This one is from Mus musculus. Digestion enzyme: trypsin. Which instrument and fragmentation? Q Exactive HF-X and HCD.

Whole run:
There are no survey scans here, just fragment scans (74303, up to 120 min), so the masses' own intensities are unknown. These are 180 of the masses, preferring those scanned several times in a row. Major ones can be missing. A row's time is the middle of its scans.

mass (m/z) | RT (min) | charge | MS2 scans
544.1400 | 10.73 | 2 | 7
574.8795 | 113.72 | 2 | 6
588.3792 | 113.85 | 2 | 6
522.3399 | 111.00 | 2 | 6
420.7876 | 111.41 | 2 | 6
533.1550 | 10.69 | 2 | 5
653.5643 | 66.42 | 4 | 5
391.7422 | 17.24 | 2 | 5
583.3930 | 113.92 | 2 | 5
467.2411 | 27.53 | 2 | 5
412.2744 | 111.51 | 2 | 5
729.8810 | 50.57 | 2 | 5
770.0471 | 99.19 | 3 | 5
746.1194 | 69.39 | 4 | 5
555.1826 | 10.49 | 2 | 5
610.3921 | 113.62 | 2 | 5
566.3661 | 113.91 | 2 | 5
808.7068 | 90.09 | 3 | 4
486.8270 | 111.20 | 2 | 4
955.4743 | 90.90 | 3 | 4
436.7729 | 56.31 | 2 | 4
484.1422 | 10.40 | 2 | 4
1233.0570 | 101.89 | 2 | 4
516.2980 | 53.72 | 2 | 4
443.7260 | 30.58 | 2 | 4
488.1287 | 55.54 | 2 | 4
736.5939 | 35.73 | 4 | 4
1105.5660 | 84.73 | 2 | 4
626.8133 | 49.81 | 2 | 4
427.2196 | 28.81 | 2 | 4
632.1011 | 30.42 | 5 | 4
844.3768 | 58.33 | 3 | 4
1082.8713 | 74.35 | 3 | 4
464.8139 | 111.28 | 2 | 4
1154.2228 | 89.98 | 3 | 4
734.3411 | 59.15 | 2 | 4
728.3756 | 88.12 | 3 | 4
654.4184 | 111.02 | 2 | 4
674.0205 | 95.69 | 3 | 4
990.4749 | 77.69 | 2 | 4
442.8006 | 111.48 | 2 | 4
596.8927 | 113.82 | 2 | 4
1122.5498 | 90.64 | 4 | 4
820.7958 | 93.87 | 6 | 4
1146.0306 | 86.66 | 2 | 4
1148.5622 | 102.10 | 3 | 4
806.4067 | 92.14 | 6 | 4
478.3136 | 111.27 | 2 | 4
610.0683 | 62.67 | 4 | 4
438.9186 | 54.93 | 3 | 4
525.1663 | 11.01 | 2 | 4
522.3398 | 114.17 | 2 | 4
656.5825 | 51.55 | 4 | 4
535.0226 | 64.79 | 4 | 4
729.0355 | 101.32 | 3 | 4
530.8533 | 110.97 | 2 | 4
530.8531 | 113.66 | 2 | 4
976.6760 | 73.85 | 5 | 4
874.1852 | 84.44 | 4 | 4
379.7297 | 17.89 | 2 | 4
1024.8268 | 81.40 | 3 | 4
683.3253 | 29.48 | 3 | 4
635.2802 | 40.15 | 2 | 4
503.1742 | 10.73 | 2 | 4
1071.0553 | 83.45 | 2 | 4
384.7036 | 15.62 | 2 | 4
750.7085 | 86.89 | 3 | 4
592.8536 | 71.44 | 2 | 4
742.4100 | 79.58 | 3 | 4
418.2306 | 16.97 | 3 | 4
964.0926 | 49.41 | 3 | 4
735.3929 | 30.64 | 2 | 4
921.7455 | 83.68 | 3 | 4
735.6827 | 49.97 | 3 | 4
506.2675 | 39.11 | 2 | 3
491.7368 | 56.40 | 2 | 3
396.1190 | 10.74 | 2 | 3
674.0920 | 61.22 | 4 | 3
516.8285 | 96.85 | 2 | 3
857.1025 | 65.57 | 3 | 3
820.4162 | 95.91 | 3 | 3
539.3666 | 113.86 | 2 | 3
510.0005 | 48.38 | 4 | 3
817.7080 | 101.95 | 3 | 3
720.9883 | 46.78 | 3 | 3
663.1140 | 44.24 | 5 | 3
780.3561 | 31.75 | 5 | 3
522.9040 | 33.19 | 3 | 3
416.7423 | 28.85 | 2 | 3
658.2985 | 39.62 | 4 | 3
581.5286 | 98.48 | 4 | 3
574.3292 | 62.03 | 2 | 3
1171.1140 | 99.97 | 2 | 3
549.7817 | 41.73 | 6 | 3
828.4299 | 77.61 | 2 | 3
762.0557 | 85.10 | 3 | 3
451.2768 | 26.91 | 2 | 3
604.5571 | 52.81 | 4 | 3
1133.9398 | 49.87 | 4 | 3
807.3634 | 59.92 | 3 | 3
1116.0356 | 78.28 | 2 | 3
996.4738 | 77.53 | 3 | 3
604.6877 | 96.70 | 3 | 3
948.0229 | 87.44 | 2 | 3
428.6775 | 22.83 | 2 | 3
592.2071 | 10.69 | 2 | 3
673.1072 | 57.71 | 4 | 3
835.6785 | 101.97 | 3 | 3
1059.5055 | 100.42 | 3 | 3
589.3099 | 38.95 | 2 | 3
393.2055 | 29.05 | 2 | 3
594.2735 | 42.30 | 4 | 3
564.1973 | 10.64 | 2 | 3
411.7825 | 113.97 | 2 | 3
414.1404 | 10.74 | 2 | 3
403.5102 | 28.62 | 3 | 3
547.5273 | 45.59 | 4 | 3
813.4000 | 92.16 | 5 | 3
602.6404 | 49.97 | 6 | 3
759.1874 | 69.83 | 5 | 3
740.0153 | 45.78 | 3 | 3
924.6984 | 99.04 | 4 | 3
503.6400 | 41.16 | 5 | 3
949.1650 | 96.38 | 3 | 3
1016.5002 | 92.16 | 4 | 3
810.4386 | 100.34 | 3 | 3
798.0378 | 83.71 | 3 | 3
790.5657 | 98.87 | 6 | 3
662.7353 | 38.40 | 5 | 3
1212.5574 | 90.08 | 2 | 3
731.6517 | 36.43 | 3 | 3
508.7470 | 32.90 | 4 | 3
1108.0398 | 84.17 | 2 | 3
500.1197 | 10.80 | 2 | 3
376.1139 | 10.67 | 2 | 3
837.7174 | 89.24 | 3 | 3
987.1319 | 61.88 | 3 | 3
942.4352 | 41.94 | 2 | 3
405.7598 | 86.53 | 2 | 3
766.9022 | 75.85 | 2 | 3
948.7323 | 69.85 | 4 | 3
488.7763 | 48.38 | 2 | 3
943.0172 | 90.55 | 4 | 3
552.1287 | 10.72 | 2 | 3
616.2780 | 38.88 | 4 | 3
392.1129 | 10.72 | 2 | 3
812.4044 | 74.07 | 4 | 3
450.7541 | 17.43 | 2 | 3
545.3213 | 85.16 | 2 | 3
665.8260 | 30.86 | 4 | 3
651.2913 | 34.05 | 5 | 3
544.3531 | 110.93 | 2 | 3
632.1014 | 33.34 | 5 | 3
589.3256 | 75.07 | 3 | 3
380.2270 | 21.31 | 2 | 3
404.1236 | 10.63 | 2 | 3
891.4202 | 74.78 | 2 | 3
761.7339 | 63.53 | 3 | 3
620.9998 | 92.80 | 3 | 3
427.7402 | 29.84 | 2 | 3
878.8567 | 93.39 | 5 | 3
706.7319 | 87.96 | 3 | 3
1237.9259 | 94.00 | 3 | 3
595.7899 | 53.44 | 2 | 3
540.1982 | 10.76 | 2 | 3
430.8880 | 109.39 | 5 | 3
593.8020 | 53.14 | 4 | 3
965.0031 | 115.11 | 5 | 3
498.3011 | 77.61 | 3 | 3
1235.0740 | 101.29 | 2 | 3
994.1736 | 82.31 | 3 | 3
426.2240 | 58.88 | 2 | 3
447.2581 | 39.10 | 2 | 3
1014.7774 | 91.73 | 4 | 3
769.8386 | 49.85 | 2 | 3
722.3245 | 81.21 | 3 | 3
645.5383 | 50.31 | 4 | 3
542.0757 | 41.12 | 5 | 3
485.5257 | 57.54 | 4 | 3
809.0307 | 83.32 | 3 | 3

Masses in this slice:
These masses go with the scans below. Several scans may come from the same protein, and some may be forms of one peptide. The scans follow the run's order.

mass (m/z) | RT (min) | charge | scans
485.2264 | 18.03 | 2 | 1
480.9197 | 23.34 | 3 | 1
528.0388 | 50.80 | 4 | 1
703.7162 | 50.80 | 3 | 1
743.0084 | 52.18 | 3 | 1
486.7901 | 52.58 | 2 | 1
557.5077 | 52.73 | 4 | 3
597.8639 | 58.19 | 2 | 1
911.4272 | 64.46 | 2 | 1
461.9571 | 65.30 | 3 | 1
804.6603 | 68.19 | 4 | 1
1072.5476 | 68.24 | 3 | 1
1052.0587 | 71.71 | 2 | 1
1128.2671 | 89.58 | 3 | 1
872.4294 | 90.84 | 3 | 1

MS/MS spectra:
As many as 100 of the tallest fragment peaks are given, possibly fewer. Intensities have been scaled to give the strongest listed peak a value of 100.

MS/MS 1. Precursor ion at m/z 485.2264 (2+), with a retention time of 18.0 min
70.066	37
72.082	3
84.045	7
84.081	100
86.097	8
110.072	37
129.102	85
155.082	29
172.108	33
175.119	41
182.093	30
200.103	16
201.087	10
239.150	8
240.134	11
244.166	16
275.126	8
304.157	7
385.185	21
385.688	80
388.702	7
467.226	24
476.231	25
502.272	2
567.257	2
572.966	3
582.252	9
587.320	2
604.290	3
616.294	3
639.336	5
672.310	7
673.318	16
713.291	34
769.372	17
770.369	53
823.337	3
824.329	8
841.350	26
Candidates:
- KQMDYER | 0.99
From: ATP-binding cassette sub-family F member 1 (Abcf1, Q6P542)
Labelled peaks: 84.08 is immonium K-NH3, 175.12 is y1, 713.29 is y5, 841.35 is y6, 467.23 is y3, 240.13 is b2-NH3, 582.25 is y4, 239.15 is b2-H2O, 824.33 is y6-NH3, 84.05 is immonium E-H2O, 304.16 is y2, 823.34 is y6-H2O

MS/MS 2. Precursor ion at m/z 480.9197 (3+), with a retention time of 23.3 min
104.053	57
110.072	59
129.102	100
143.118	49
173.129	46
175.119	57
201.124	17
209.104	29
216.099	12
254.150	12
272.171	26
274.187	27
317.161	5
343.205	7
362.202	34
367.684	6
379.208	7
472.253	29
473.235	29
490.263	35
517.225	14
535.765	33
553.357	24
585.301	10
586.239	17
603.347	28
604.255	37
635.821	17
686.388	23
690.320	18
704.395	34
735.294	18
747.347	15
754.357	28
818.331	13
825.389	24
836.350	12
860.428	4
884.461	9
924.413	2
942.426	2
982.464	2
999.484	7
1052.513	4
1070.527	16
Candidates:
- VATVADTDDHRIK | 0.99
From: Lethal(3)malignant brain tumor-like protein 3 (L3mbtl3, Q8BLB7)
Labelled peaks: 129.10 is y1-H2O, 110.07 is immonium H, 143.12 is a2, 535.77 is y9^2, 553.36 is y4, 635.82 is y11^2, 1070.53 is y9, 254.15 is b3-H2O, 585.30 is y10^2, 884.46 is y7, 999.48 is y8, 1052.51 is y9-H2O, 982.46 is y8-NH3
Probable second peptide in the scan: KGTDDSMTLQSQK (3+, m/z 480.23): 362.20 is y3, 490.26 is y4, 517.23 is b5, 603.35 is y5, 604.26 is b6, 704.40 is y6, 735.29 is b7, 836.35 is b8

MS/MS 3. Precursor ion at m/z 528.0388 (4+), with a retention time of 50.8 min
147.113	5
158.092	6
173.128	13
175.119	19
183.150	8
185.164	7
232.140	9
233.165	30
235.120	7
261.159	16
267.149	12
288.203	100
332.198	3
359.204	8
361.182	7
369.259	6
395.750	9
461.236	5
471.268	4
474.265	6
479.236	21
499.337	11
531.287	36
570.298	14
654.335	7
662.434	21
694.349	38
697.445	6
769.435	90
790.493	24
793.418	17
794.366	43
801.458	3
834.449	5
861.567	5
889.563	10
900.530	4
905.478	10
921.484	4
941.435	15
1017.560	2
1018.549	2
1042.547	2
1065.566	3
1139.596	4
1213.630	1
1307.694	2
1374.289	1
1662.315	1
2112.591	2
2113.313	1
Candidates:
- HINNLPLPAPHAQYAIPSR | 0.99
From: Probable helicase with zinc finger domain (Helz, Q6DFV5)
Labelled peaks: 479.24 is b4, 175.12 is y1, 570.30 is y10^2, 905.48 is y8, 359.20 is y3, 654.34 is y12^2, 474.27 is y13^3, 158.09 is y1-NH3, 834.45 is y7, 1139.60 is y10, 921.48 is y17-NH3^2, 1307.69 is y12, 1042.55 is y9
Probable second peptide in the scan: IFAFDQDAK (2+, m/z 527.76): 147.11 is y1, 261.16 is b2, 332.20 is b3, 461.24 is y4, 794.37 is y7, 941.44 is y8

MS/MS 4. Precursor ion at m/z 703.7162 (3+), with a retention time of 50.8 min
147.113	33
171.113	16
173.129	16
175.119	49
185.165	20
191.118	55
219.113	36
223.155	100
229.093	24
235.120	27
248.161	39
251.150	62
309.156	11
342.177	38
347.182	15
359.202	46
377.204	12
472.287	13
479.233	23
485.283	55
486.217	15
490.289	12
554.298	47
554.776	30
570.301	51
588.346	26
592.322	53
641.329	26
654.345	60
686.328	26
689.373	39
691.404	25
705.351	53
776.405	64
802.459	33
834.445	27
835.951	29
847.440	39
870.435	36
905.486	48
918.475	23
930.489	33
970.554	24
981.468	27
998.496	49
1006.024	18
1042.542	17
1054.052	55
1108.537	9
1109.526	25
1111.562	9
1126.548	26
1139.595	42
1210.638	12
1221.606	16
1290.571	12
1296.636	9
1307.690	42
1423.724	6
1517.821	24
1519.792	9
The same neutral mass as scan 3, at another charge and at about the same time. Shared peaks include that scan's y3, y7, y8, y9, y10, y10^2, y12 and y12^2.
Candidates:
- HINNLPLPAPHAQYAIPSR | 0.99
From: Probable helicase with zinc finger domain (Helz, Q6DFV5)
Labelled peaks: 223.16 is a2, 251.15 is b2, 654.35 is y12^2, 592.32 is b5, 570.30 is y10^2, 175.12 is y1, 905.49 is y8, 359.20 is y3, 1307.69 is y12, 1139.60 is y10, 689.37 is b6, 342.18 is y3-NH3, 802.46 is b7, 834.45 is y7, 235.12 is int. PH, 229.09 is int. NN, 1517.82 is y14, 970.55 is b9, 479.23 is b4, 1042.54 is y9, 347.18 is b3-H2O, 472.29 is y4, 1210.64 is y11

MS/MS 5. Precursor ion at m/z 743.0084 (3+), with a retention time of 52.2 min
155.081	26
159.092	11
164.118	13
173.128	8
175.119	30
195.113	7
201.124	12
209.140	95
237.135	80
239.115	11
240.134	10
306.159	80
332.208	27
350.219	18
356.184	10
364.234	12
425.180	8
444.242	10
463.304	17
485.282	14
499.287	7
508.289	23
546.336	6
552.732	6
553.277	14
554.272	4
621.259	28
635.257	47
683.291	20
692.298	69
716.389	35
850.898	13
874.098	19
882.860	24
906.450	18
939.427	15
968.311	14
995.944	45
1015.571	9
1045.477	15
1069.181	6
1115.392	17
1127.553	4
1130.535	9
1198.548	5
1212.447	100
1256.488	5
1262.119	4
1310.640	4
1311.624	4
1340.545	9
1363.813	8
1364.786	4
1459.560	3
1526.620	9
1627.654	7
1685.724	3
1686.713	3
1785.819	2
Candidates:
- HVLIHTGEKPFECDVCD(-18.01)M(+15.99)R | 0.80
From: Zinc finger protein 740 (Znf740, Q6NZQ6), if the peptide is right
Labelled peaks: 1212.45 is y10, 209.14 is a2, 237.14 is b2, 995.94 is y17^2, 175.12 is y1, 332.21 is b3-H2O, 882.86 is y15^2, 508.29 is b9^2, 350.22 is b3, 463.30 is b4, 1115.39 is y9, 1045.48 is y18^2, 364.23 is int. LIH, 239.12 is int. HT, 444.24 is b8^2, 1340.55 is y11, 1526.62 is y13, 1015.57 is b9, 425.18 is int. HTGE, 1627.65 is y14, 499.29 is b9-H2O^2

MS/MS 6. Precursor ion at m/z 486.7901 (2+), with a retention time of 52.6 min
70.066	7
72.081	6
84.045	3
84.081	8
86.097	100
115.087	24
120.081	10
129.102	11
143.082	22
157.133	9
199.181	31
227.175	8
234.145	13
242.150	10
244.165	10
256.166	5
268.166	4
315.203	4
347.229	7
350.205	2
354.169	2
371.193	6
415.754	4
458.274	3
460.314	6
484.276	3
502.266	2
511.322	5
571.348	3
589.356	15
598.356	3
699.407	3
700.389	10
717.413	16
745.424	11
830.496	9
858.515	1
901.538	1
Candidates:
- AALQELLSK | 0.99
From: Small ribosomal subunit protein eS25 (Rps25, P62852)
Labelled peaks: 86.10 is immonium L/I, 115.09 is a2, 143.08 is b2, 717.41 is y6, 589.36 is y5, 234.15 is y2, 129.10 is y1-H2O, 242.15 is int. LQ, 700.39 is y6-NH3, 830.50 is y7, 84.08 is immonium K-NH3, 347.23 is y3, 371.19 is int. LQE, 460.31 is y4, 256.17 is b3, 415.75 is y7^2, 699.41 is y6-H2O, 484.28 is int. LQEL, 84.05 is immonium E-H2O, 571.35 is y5-H2O, 350.21 is y6-H2O^2, 901.54 is y8
Probable second peptide in the scan: IIFSPVAPK (2+, m/z 486.30): 227.18 is b2, 244.17 is y2, 315.20 is y3, 511.32 is y5, 598.36 is y6, 745.42 is y7, 858.52 is y8

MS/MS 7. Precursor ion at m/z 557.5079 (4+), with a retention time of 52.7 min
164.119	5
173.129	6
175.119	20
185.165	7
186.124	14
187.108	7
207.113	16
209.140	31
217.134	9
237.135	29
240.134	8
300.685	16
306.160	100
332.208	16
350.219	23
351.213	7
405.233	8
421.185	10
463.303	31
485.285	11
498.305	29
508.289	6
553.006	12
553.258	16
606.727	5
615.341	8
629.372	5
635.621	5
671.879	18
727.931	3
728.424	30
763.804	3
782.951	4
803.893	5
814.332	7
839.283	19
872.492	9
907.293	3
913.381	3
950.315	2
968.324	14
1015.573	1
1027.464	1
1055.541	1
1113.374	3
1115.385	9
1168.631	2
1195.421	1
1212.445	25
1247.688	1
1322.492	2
Candidates:
- HVLIHTGEKPFECDVCD(-18.01)M(+15.99)R | 0.70
- HVLIHTGEKPFECD(-18.01)VCDM(+15.99)R | 0.15
The site of the modification is ambiguous.
From: Zinc finger protein 740 (Znf740, Q6NZQ6)
Labelled peaks, assuming the first: 209.14 is a2, 463.30 is b4, 237.14 is b2, 1212.45 is y10, 350.22 is b3, 175.12 is y1, 839.28 is y7, 300.69 is b5^2, 332.21 is b3-H2O, 553.26 is precursor-NH3^4, 968.32 is y8, 553.01 is precursor-H2O^4, 1115.39 is y9, 814.33 is y14^2, 351.21 is b6^2, 508.29 is b9^2, 606.73 is y10^2, 803.89 is b14^2, 763.80 is y13^2, 950.32 is y8-H2O, 1015.57 is b9, 1195.42 is y10-NH3

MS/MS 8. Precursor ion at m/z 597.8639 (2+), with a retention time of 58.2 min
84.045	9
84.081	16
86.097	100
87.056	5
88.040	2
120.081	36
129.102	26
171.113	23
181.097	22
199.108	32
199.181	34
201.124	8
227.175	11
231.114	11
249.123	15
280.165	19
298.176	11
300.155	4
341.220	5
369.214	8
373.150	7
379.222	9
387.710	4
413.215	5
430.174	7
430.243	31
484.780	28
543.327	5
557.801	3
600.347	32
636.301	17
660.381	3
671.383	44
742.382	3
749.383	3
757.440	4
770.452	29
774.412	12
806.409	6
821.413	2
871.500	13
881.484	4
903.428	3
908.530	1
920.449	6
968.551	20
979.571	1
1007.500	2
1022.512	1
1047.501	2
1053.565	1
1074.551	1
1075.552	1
Candidates:
- LLPTVAGIPASR | 0.99
From: Lethal(3)malignant brain tumor-like protein 3 (L3mbtl3, Q8BLB7)
Labelled peaks: 86.10 is immonium L/I, 671.38 is y7, 199.18 is a2, 600.35 is y6, 199.11 is int. PT, 430.24 is y4, 770.45 is y8, 484.78 is y10^2, 171.11 is int. VA, 181.10 is int. PT-H2O, 968.55 is y10, 280.17 is int. PTV-H2O, 871.50 is y9, 227.18 is b2, 298.18 is int. PTV, 369.21 is int. PTVA, 201.12 is int. TV, 341.22 is int. VAGI, 413.22 is y4-NH3, 543.33 is y5

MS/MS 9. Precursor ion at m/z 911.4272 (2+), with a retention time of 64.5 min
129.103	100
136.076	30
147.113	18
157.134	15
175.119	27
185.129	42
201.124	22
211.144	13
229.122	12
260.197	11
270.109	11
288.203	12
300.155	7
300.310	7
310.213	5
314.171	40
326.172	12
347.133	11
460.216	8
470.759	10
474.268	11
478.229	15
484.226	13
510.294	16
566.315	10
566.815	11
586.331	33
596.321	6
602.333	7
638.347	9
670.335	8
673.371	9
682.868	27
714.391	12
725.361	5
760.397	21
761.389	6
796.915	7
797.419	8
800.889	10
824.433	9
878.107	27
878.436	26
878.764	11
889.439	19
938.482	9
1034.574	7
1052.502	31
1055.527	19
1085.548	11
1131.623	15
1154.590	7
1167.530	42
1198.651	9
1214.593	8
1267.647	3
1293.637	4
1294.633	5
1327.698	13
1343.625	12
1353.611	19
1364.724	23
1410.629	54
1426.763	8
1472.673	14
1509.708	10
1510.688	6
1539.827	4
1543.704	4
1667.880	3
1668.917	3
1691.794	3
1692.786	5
Candidates:
- GYKEEEFNWQSYLK with an M+1 precursor | 0.99
From: Lethal(3)malignant brain tumor-like protein 3 (L3mbtl3, Q8BLB7)
Labelled peaks: 129.10 is y1-H2O, 136.08 is immonium Y, 147.11 is y1, 510.29 is y4, 478.23 is b4, 1472.67 is y11, 1343.63 is y10, 260.20 is y2, 1085.55 is y8, 800.89 is y12^2, 938.48 is y7, 638.35 is y5, 824.43 is y6, 460.22 is b4-H2O, 1214.59 is y9

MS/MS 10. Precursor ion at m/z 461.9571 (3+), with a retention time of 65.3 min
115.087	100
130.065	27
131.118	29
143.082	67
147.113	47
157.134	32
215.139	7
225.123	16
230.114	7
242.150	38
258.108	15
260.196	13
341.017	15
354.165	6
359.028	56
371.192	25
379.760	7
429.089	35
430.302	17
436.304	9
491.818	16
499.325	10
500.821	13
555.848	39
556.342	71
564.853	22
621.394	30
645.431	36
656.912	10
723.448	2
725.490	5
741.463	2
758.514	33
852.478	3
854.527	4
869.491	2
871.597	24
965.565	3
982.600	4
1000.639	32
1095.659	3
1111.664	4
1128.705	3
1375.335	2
Compared with scan 6, this peptide measures about 411.28 Da heavier. The peaks in common include scan 6's b2. Moved by the same mass: scan 6's y2 to 645.43 (y6 here), y3 to 758.51 (y7 here), y4 to 871.60 (y8 here), y5 to 1000.64 (y9 here), y6 to 1128.71 (y10 here).
Candidates:
- AALQELLSKGLIK | 0.99
From: Small ribosomal subunit protein eS25 (Rps25, P62852)
Labelled peaks: 115.09 is a2, 556.34 is y10-NH3^2, 143.08 is b2, 147.11 is y1, 555.85 is y10-H2O^2, 242.15 is int. LQ, 645.43 is y6, 758.51 is y7, 1000.64 is y9, 621.39 is y11^2, 371.19 is int. LQE, 871.60 is y8, 564.85 is y10^2, 430.30 is y4, 491.82 is y9-H2O^2, 258.11 is int. QE, 260.20 is y2, 500.82 is y9^2, 656.91 is y12^2, 436.30 is y8^2, 230.11 is int. QE-CO, 379.76 is y7^2, 1111.66 is y10-NH3, 1128.71 is y10

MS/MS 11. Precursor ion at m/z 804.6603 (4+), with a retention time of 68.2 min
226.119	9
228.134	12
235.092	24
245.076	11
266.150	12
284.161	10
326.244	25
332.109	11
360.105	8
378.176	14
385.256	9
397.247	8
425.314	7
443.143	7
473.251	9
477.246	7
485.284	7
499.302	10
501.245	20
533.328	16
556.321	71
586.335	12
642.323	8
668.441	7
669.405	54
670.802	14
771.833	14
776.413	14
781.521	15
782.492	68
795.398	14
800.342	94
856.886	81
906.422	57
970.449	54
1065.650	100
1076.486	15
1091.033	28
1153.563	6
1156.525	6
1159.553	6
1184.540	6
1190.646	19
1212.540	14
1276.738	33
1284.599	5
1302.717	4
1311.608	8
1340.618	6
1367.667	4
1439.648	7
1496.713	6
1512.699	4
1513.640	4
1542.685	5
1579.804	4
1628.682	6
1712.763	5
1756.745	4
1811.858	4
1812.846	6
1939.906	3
Candidates:
- SLYHPQSDHFQSDGIVQPNPSVLIGNPIR | 0.99
From: Probable helicase with zinc finger domain (Helz, Q6DFV5)
Labelled peaks: 1065.65 is y10, 800.34 is b14^2, 856.89 is b15^2, 556.32 is y5, 782.49 is y7, 906.42 is b16^2, 669.41 is y6, 970.45 is b17^2, 1276.74 is y12, 326.24 is int. VLI, 501.25 is b4, 533.33 is y10^2, 670.80 is b11^2, 771.83 is b13^2, 1212.54 is b10, 228.13 is int. VQ, 266.15 is int. PSV-H2O, 499.30 is y4, 284.16 is int. PSV, 226.12 is int. PQ, 385.26 is y3, 473.25 is a4, 397.25 is int. PSVL, 1812.85 is b16 isotope, 1340.62 is b11, 1712.76 is b15, 1542.69 is b13, 1811.86 is b16, 1939.91 is b17

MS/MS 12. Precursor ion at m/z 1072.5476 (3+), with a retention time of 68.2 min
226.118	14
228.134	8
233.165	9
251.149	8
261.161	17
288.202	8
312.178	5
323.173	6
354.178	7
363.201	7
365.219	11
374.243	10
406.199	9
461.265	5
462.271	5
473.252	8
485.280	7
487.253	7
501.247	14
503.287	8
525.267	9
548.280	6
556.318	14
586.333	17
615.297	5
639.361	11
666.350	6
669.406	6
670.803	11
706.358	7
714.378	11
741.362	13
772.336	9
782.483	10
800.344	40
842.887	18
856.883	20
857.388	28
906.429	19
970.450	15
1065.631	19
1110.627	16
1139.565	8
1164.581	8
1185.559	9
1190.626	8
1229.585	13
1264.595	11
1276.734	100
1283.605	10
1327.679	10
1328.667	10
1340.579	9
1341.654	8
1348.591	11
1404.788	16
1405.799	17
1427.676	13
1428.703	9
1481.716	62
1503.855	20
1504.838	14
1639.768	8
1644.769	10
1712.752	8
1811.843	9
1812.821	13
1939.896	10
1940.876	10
The same neutral mass as scan 11, at another charge and at about the same time. Shared peaks include that scan's b16^2, b17, b17^2, y5, y6, y7, y10 and y12.
Candidates:
- SLYHPQSDHFQSDGIVQPNPSVLIGNPIR | 0.90
From: Probable helicase with zinc finger domain (Helz, Q6DFV5)
Labelled peaks: 1276.73 is y12, 800.34 is b14^2, 857.39 is b15^2 isotope, 856.88 is b15^2, 1503.86 is y14, 1065.63 is y10, 906.43 is b16^2, 1405.80 is y13 isotope, 1404.79 is y13, 970.45 is b17^2, 501.25 is b4, 556.32 is y5, 670.80 is b11^2, 782.48 is y7, 1939.90 is b17, 1340.58 is b11, 1811.84 is b16, 1712.75 is b15, 473.25 is a4, 288.20 is y2, 669.41 is y6

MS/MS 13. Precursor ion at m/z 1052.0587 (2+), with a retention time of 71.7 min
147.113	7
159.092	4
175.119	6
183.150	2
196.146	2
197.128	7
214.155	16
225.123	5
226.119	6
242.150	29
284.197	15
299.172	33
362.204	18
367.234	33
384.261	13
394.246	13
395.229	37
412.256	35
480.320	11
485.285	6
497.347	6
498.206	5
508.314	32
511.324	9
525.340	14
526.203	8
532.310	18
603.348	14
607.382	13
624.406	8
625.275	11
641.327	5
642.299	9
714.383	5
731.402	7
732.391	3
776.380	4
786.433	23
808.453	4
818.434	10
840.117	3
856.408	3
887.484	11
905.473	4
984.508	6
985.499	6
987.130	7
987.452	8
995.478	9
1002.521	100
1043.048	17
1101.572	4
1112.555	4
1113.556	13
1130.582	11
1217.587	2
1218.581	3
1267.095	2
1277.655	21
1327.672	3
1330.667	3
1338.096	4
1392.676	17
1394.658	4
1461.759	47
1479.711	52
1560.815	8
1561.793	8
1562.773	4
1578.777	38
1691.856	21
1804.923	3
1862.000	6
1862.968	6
Candidates:
- QLGIIVSDFQPSSQAGLSQK | 0.99
From: Mediator of RNA polymerase II transcription subunit 10 (Med10, Q9CXU0)
Labelled peaks: 1002.52 is y10, 1479.71 is y14, 1578.78 is y15, 395.23 is b4-NH3, 412.26 is b4, 299.17 is b3, 508.31 is b5-NH3, 242.15 is b2, 1691.86 is y16, 1277.66 is y12, 532.31 is y5, 362.20 is y3, 1392.68 is y13, 1043.05 is precursor-H2O^2, 214.16 is a2, 284.20 is int. LGI, 525.34 is b5, 603.35 is y6, 1113.56 is y11-NH3, 394.25 is b4-H2O, 384.26 is a4, 607.38 is b6-NH3, 1130.58 is y11, 818.43 is y8, 624.41 is b6, 731.40 is y7, 147.11 is y1, 985.50 is y10-NH3, 497.35 is a5, 984.51 is y10-H2O, 226.12 is int. QP, 714.38 is y7-NH3, 225.12 is b2-NH3, 905.47 is y9, 808.45 is b8-H2O

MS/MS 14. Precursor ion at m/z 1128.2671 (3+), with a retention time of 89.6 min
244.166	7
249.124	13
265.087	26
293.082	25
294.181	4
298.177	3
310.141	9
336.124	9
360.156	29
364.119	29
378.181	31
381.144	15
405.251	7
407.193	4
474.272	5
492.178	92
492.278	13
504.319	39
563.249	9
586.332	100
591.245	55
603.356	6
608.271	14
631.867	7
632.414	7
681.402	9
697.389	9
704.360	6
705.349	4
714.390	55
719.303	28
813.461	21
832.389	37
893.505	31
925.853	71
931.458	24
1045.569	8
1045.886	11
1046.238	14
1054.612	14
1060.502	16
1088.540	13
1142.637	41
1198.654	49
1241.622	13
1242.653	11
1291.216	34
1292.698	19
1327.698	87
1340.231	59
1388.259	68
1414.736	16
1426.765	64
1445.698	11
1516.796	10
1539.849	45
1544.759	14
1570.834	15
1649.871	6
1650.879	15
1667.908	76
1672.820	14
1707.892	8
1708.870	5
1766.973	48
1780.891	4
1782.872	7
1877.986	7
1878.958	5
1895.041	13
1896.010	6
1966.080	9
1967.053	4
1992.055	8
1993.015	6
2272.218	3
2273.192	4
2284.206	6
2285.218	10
Candidates:
- FTFPDPPPLSPPVLGLHGVTFGYEGQKPLFK | 0.90
From: ATP-binding cassette sub-family F member 1 (Abcf1, Q6P542)
Labelled peaks: 1388.26 is y26^2, 1142.64 is y21^2, 504.32 is y4, 1291.22 is y24^2, 378.18 is b3-H2O, 1414.74 is y12, 1570.83 is y14, 608.27 is b5, 249.12 is b2, 1045.57 is y19^2, 1707.89 is y15, 1877.99 is y17, 632.41 is y5, 294.18 is y2

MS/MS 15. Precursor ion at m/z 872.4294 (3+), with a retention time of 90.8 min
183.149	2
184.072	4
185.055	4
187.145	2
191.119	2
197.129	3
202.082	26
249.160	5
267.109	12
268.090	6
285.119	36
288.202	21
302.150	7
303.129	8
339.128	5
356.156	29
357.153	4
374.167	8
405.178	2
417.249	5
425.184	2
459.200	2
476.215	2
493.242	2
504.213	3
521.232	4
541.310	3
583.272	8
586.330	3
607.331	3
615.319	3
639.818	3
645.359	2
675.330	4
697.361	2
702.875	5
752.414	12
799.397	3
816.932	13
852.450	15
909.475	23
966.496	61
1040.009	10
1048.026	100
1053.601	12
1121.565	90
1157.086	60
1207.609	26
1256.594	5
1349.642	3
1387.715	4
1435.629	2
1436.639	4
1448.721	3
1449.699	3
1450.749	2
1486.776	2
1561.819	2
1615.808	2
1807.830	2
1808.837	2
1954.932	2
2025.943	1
Candidates:
- NSTAFYNNAEVFEVVERVEELR | 0.99
From: Probable helicase with zinc finger domain (Helz, Q6DFV5)
Labelled peaks: 1048.03 is y17^2, 1121.57 is y18^2, 966.50 is y16^2, 1157.09 is y19^2, 285.12 is b3-H2O, 356.16 is b4-H2O, 1207.61 is y20^2, 202.08 is b2, 909.48 is y15^2, 288.20 is y2, 852.45 is y14^2, 816.93 is y13^2, 752.41 is y12^2, 303.13 is b3, 374.17 is b4, 702.88 is y11^2, 417.25 is y3, 185.06 is b2-NH3, 1387.72 is y11-NH3, 184.07 is b2-H2O, 521.23 is b5, 504.21 is b5-NH3, 645.36 is y5, 425.18 is int. FYN, 1486.78 is y12-NH3, 493.24 is a5

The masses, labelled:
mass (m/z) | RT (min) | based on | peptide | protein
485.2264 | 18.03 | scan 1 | KQMDYER | Abcf1
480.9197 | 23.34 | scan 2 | VATVADTDDHRIK | L3mbtl3
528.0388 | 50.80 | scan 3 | HINNLPLPAPHAQYAIPSR | Helz
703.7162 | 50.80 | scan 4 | HINNLPLPAPHAQYAIPSR | Helz
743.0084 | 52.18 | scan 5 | HVLIHTGEKPFECDVCD(-18.01)M(+15.99)R (uncertain) | Znf740, if the peptide is right
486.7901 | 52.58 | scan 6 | AALQELLSK | Rps25
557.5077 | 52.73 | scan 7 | HVLIHTGEKPFECDVCD(-18.01)M(+15.99)R (site uncertain) | Znf740
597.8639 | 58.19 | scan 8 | LLPTVAGIPASR | L3mbtl3
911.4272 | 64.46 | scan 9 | GYKEEEFNWQSYLK with an M+1 precursor | L3mbtl3
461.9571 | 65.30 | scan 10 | AALQELLSKGLIK | Rps25
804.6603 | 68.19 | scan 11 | SLYHPQSDHFQSDGIVQPNPSVLIGNPIR | Helz
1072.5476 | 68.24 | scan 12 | SLYHPQSDHFQSDGIVQPNPSVLIGNPIR | Helz
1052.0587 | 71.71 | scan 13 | QLGIIVSDFQPSSQAGLSQK | Med10
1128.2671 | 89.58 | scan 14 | FTFPDPPPLSPPVLGLHGVTFGYEGQKPLFK | Abcf1
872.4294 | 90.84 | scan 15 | NSTAFYNNAEVFEVVERVEELR | Helz

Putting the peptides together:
- Scans 1 and 14: 2 peptides of ATP-binding cassette sub-family F member 1 (Abcf1, Q6P542). These scans cover residues 255-261 and 604-634 of its 837 residues.
- Scans 2, 8 and 9: 3 peptides of Lethal(3)malignant brain tumor-like protein 3 (L3mbtl3, Q8BLB7). These scans cover residues 334-347, 494-506 and 796-807 of its 883 residues.
- Scans 3, 4, 11, 12 and 15: 3 peptides of Probable helicase with zinc finger domain (Helz, Q6DFV5). These scans cover residues 914-935, 1132-1160 and 1341-1359 of its 1964 residues.
- Scans 6 and 10: 2 peptides of Small ribosomal subunit protein eS25 (Rps25, P62852). These scans cover residues 86-98 of its 125 residues.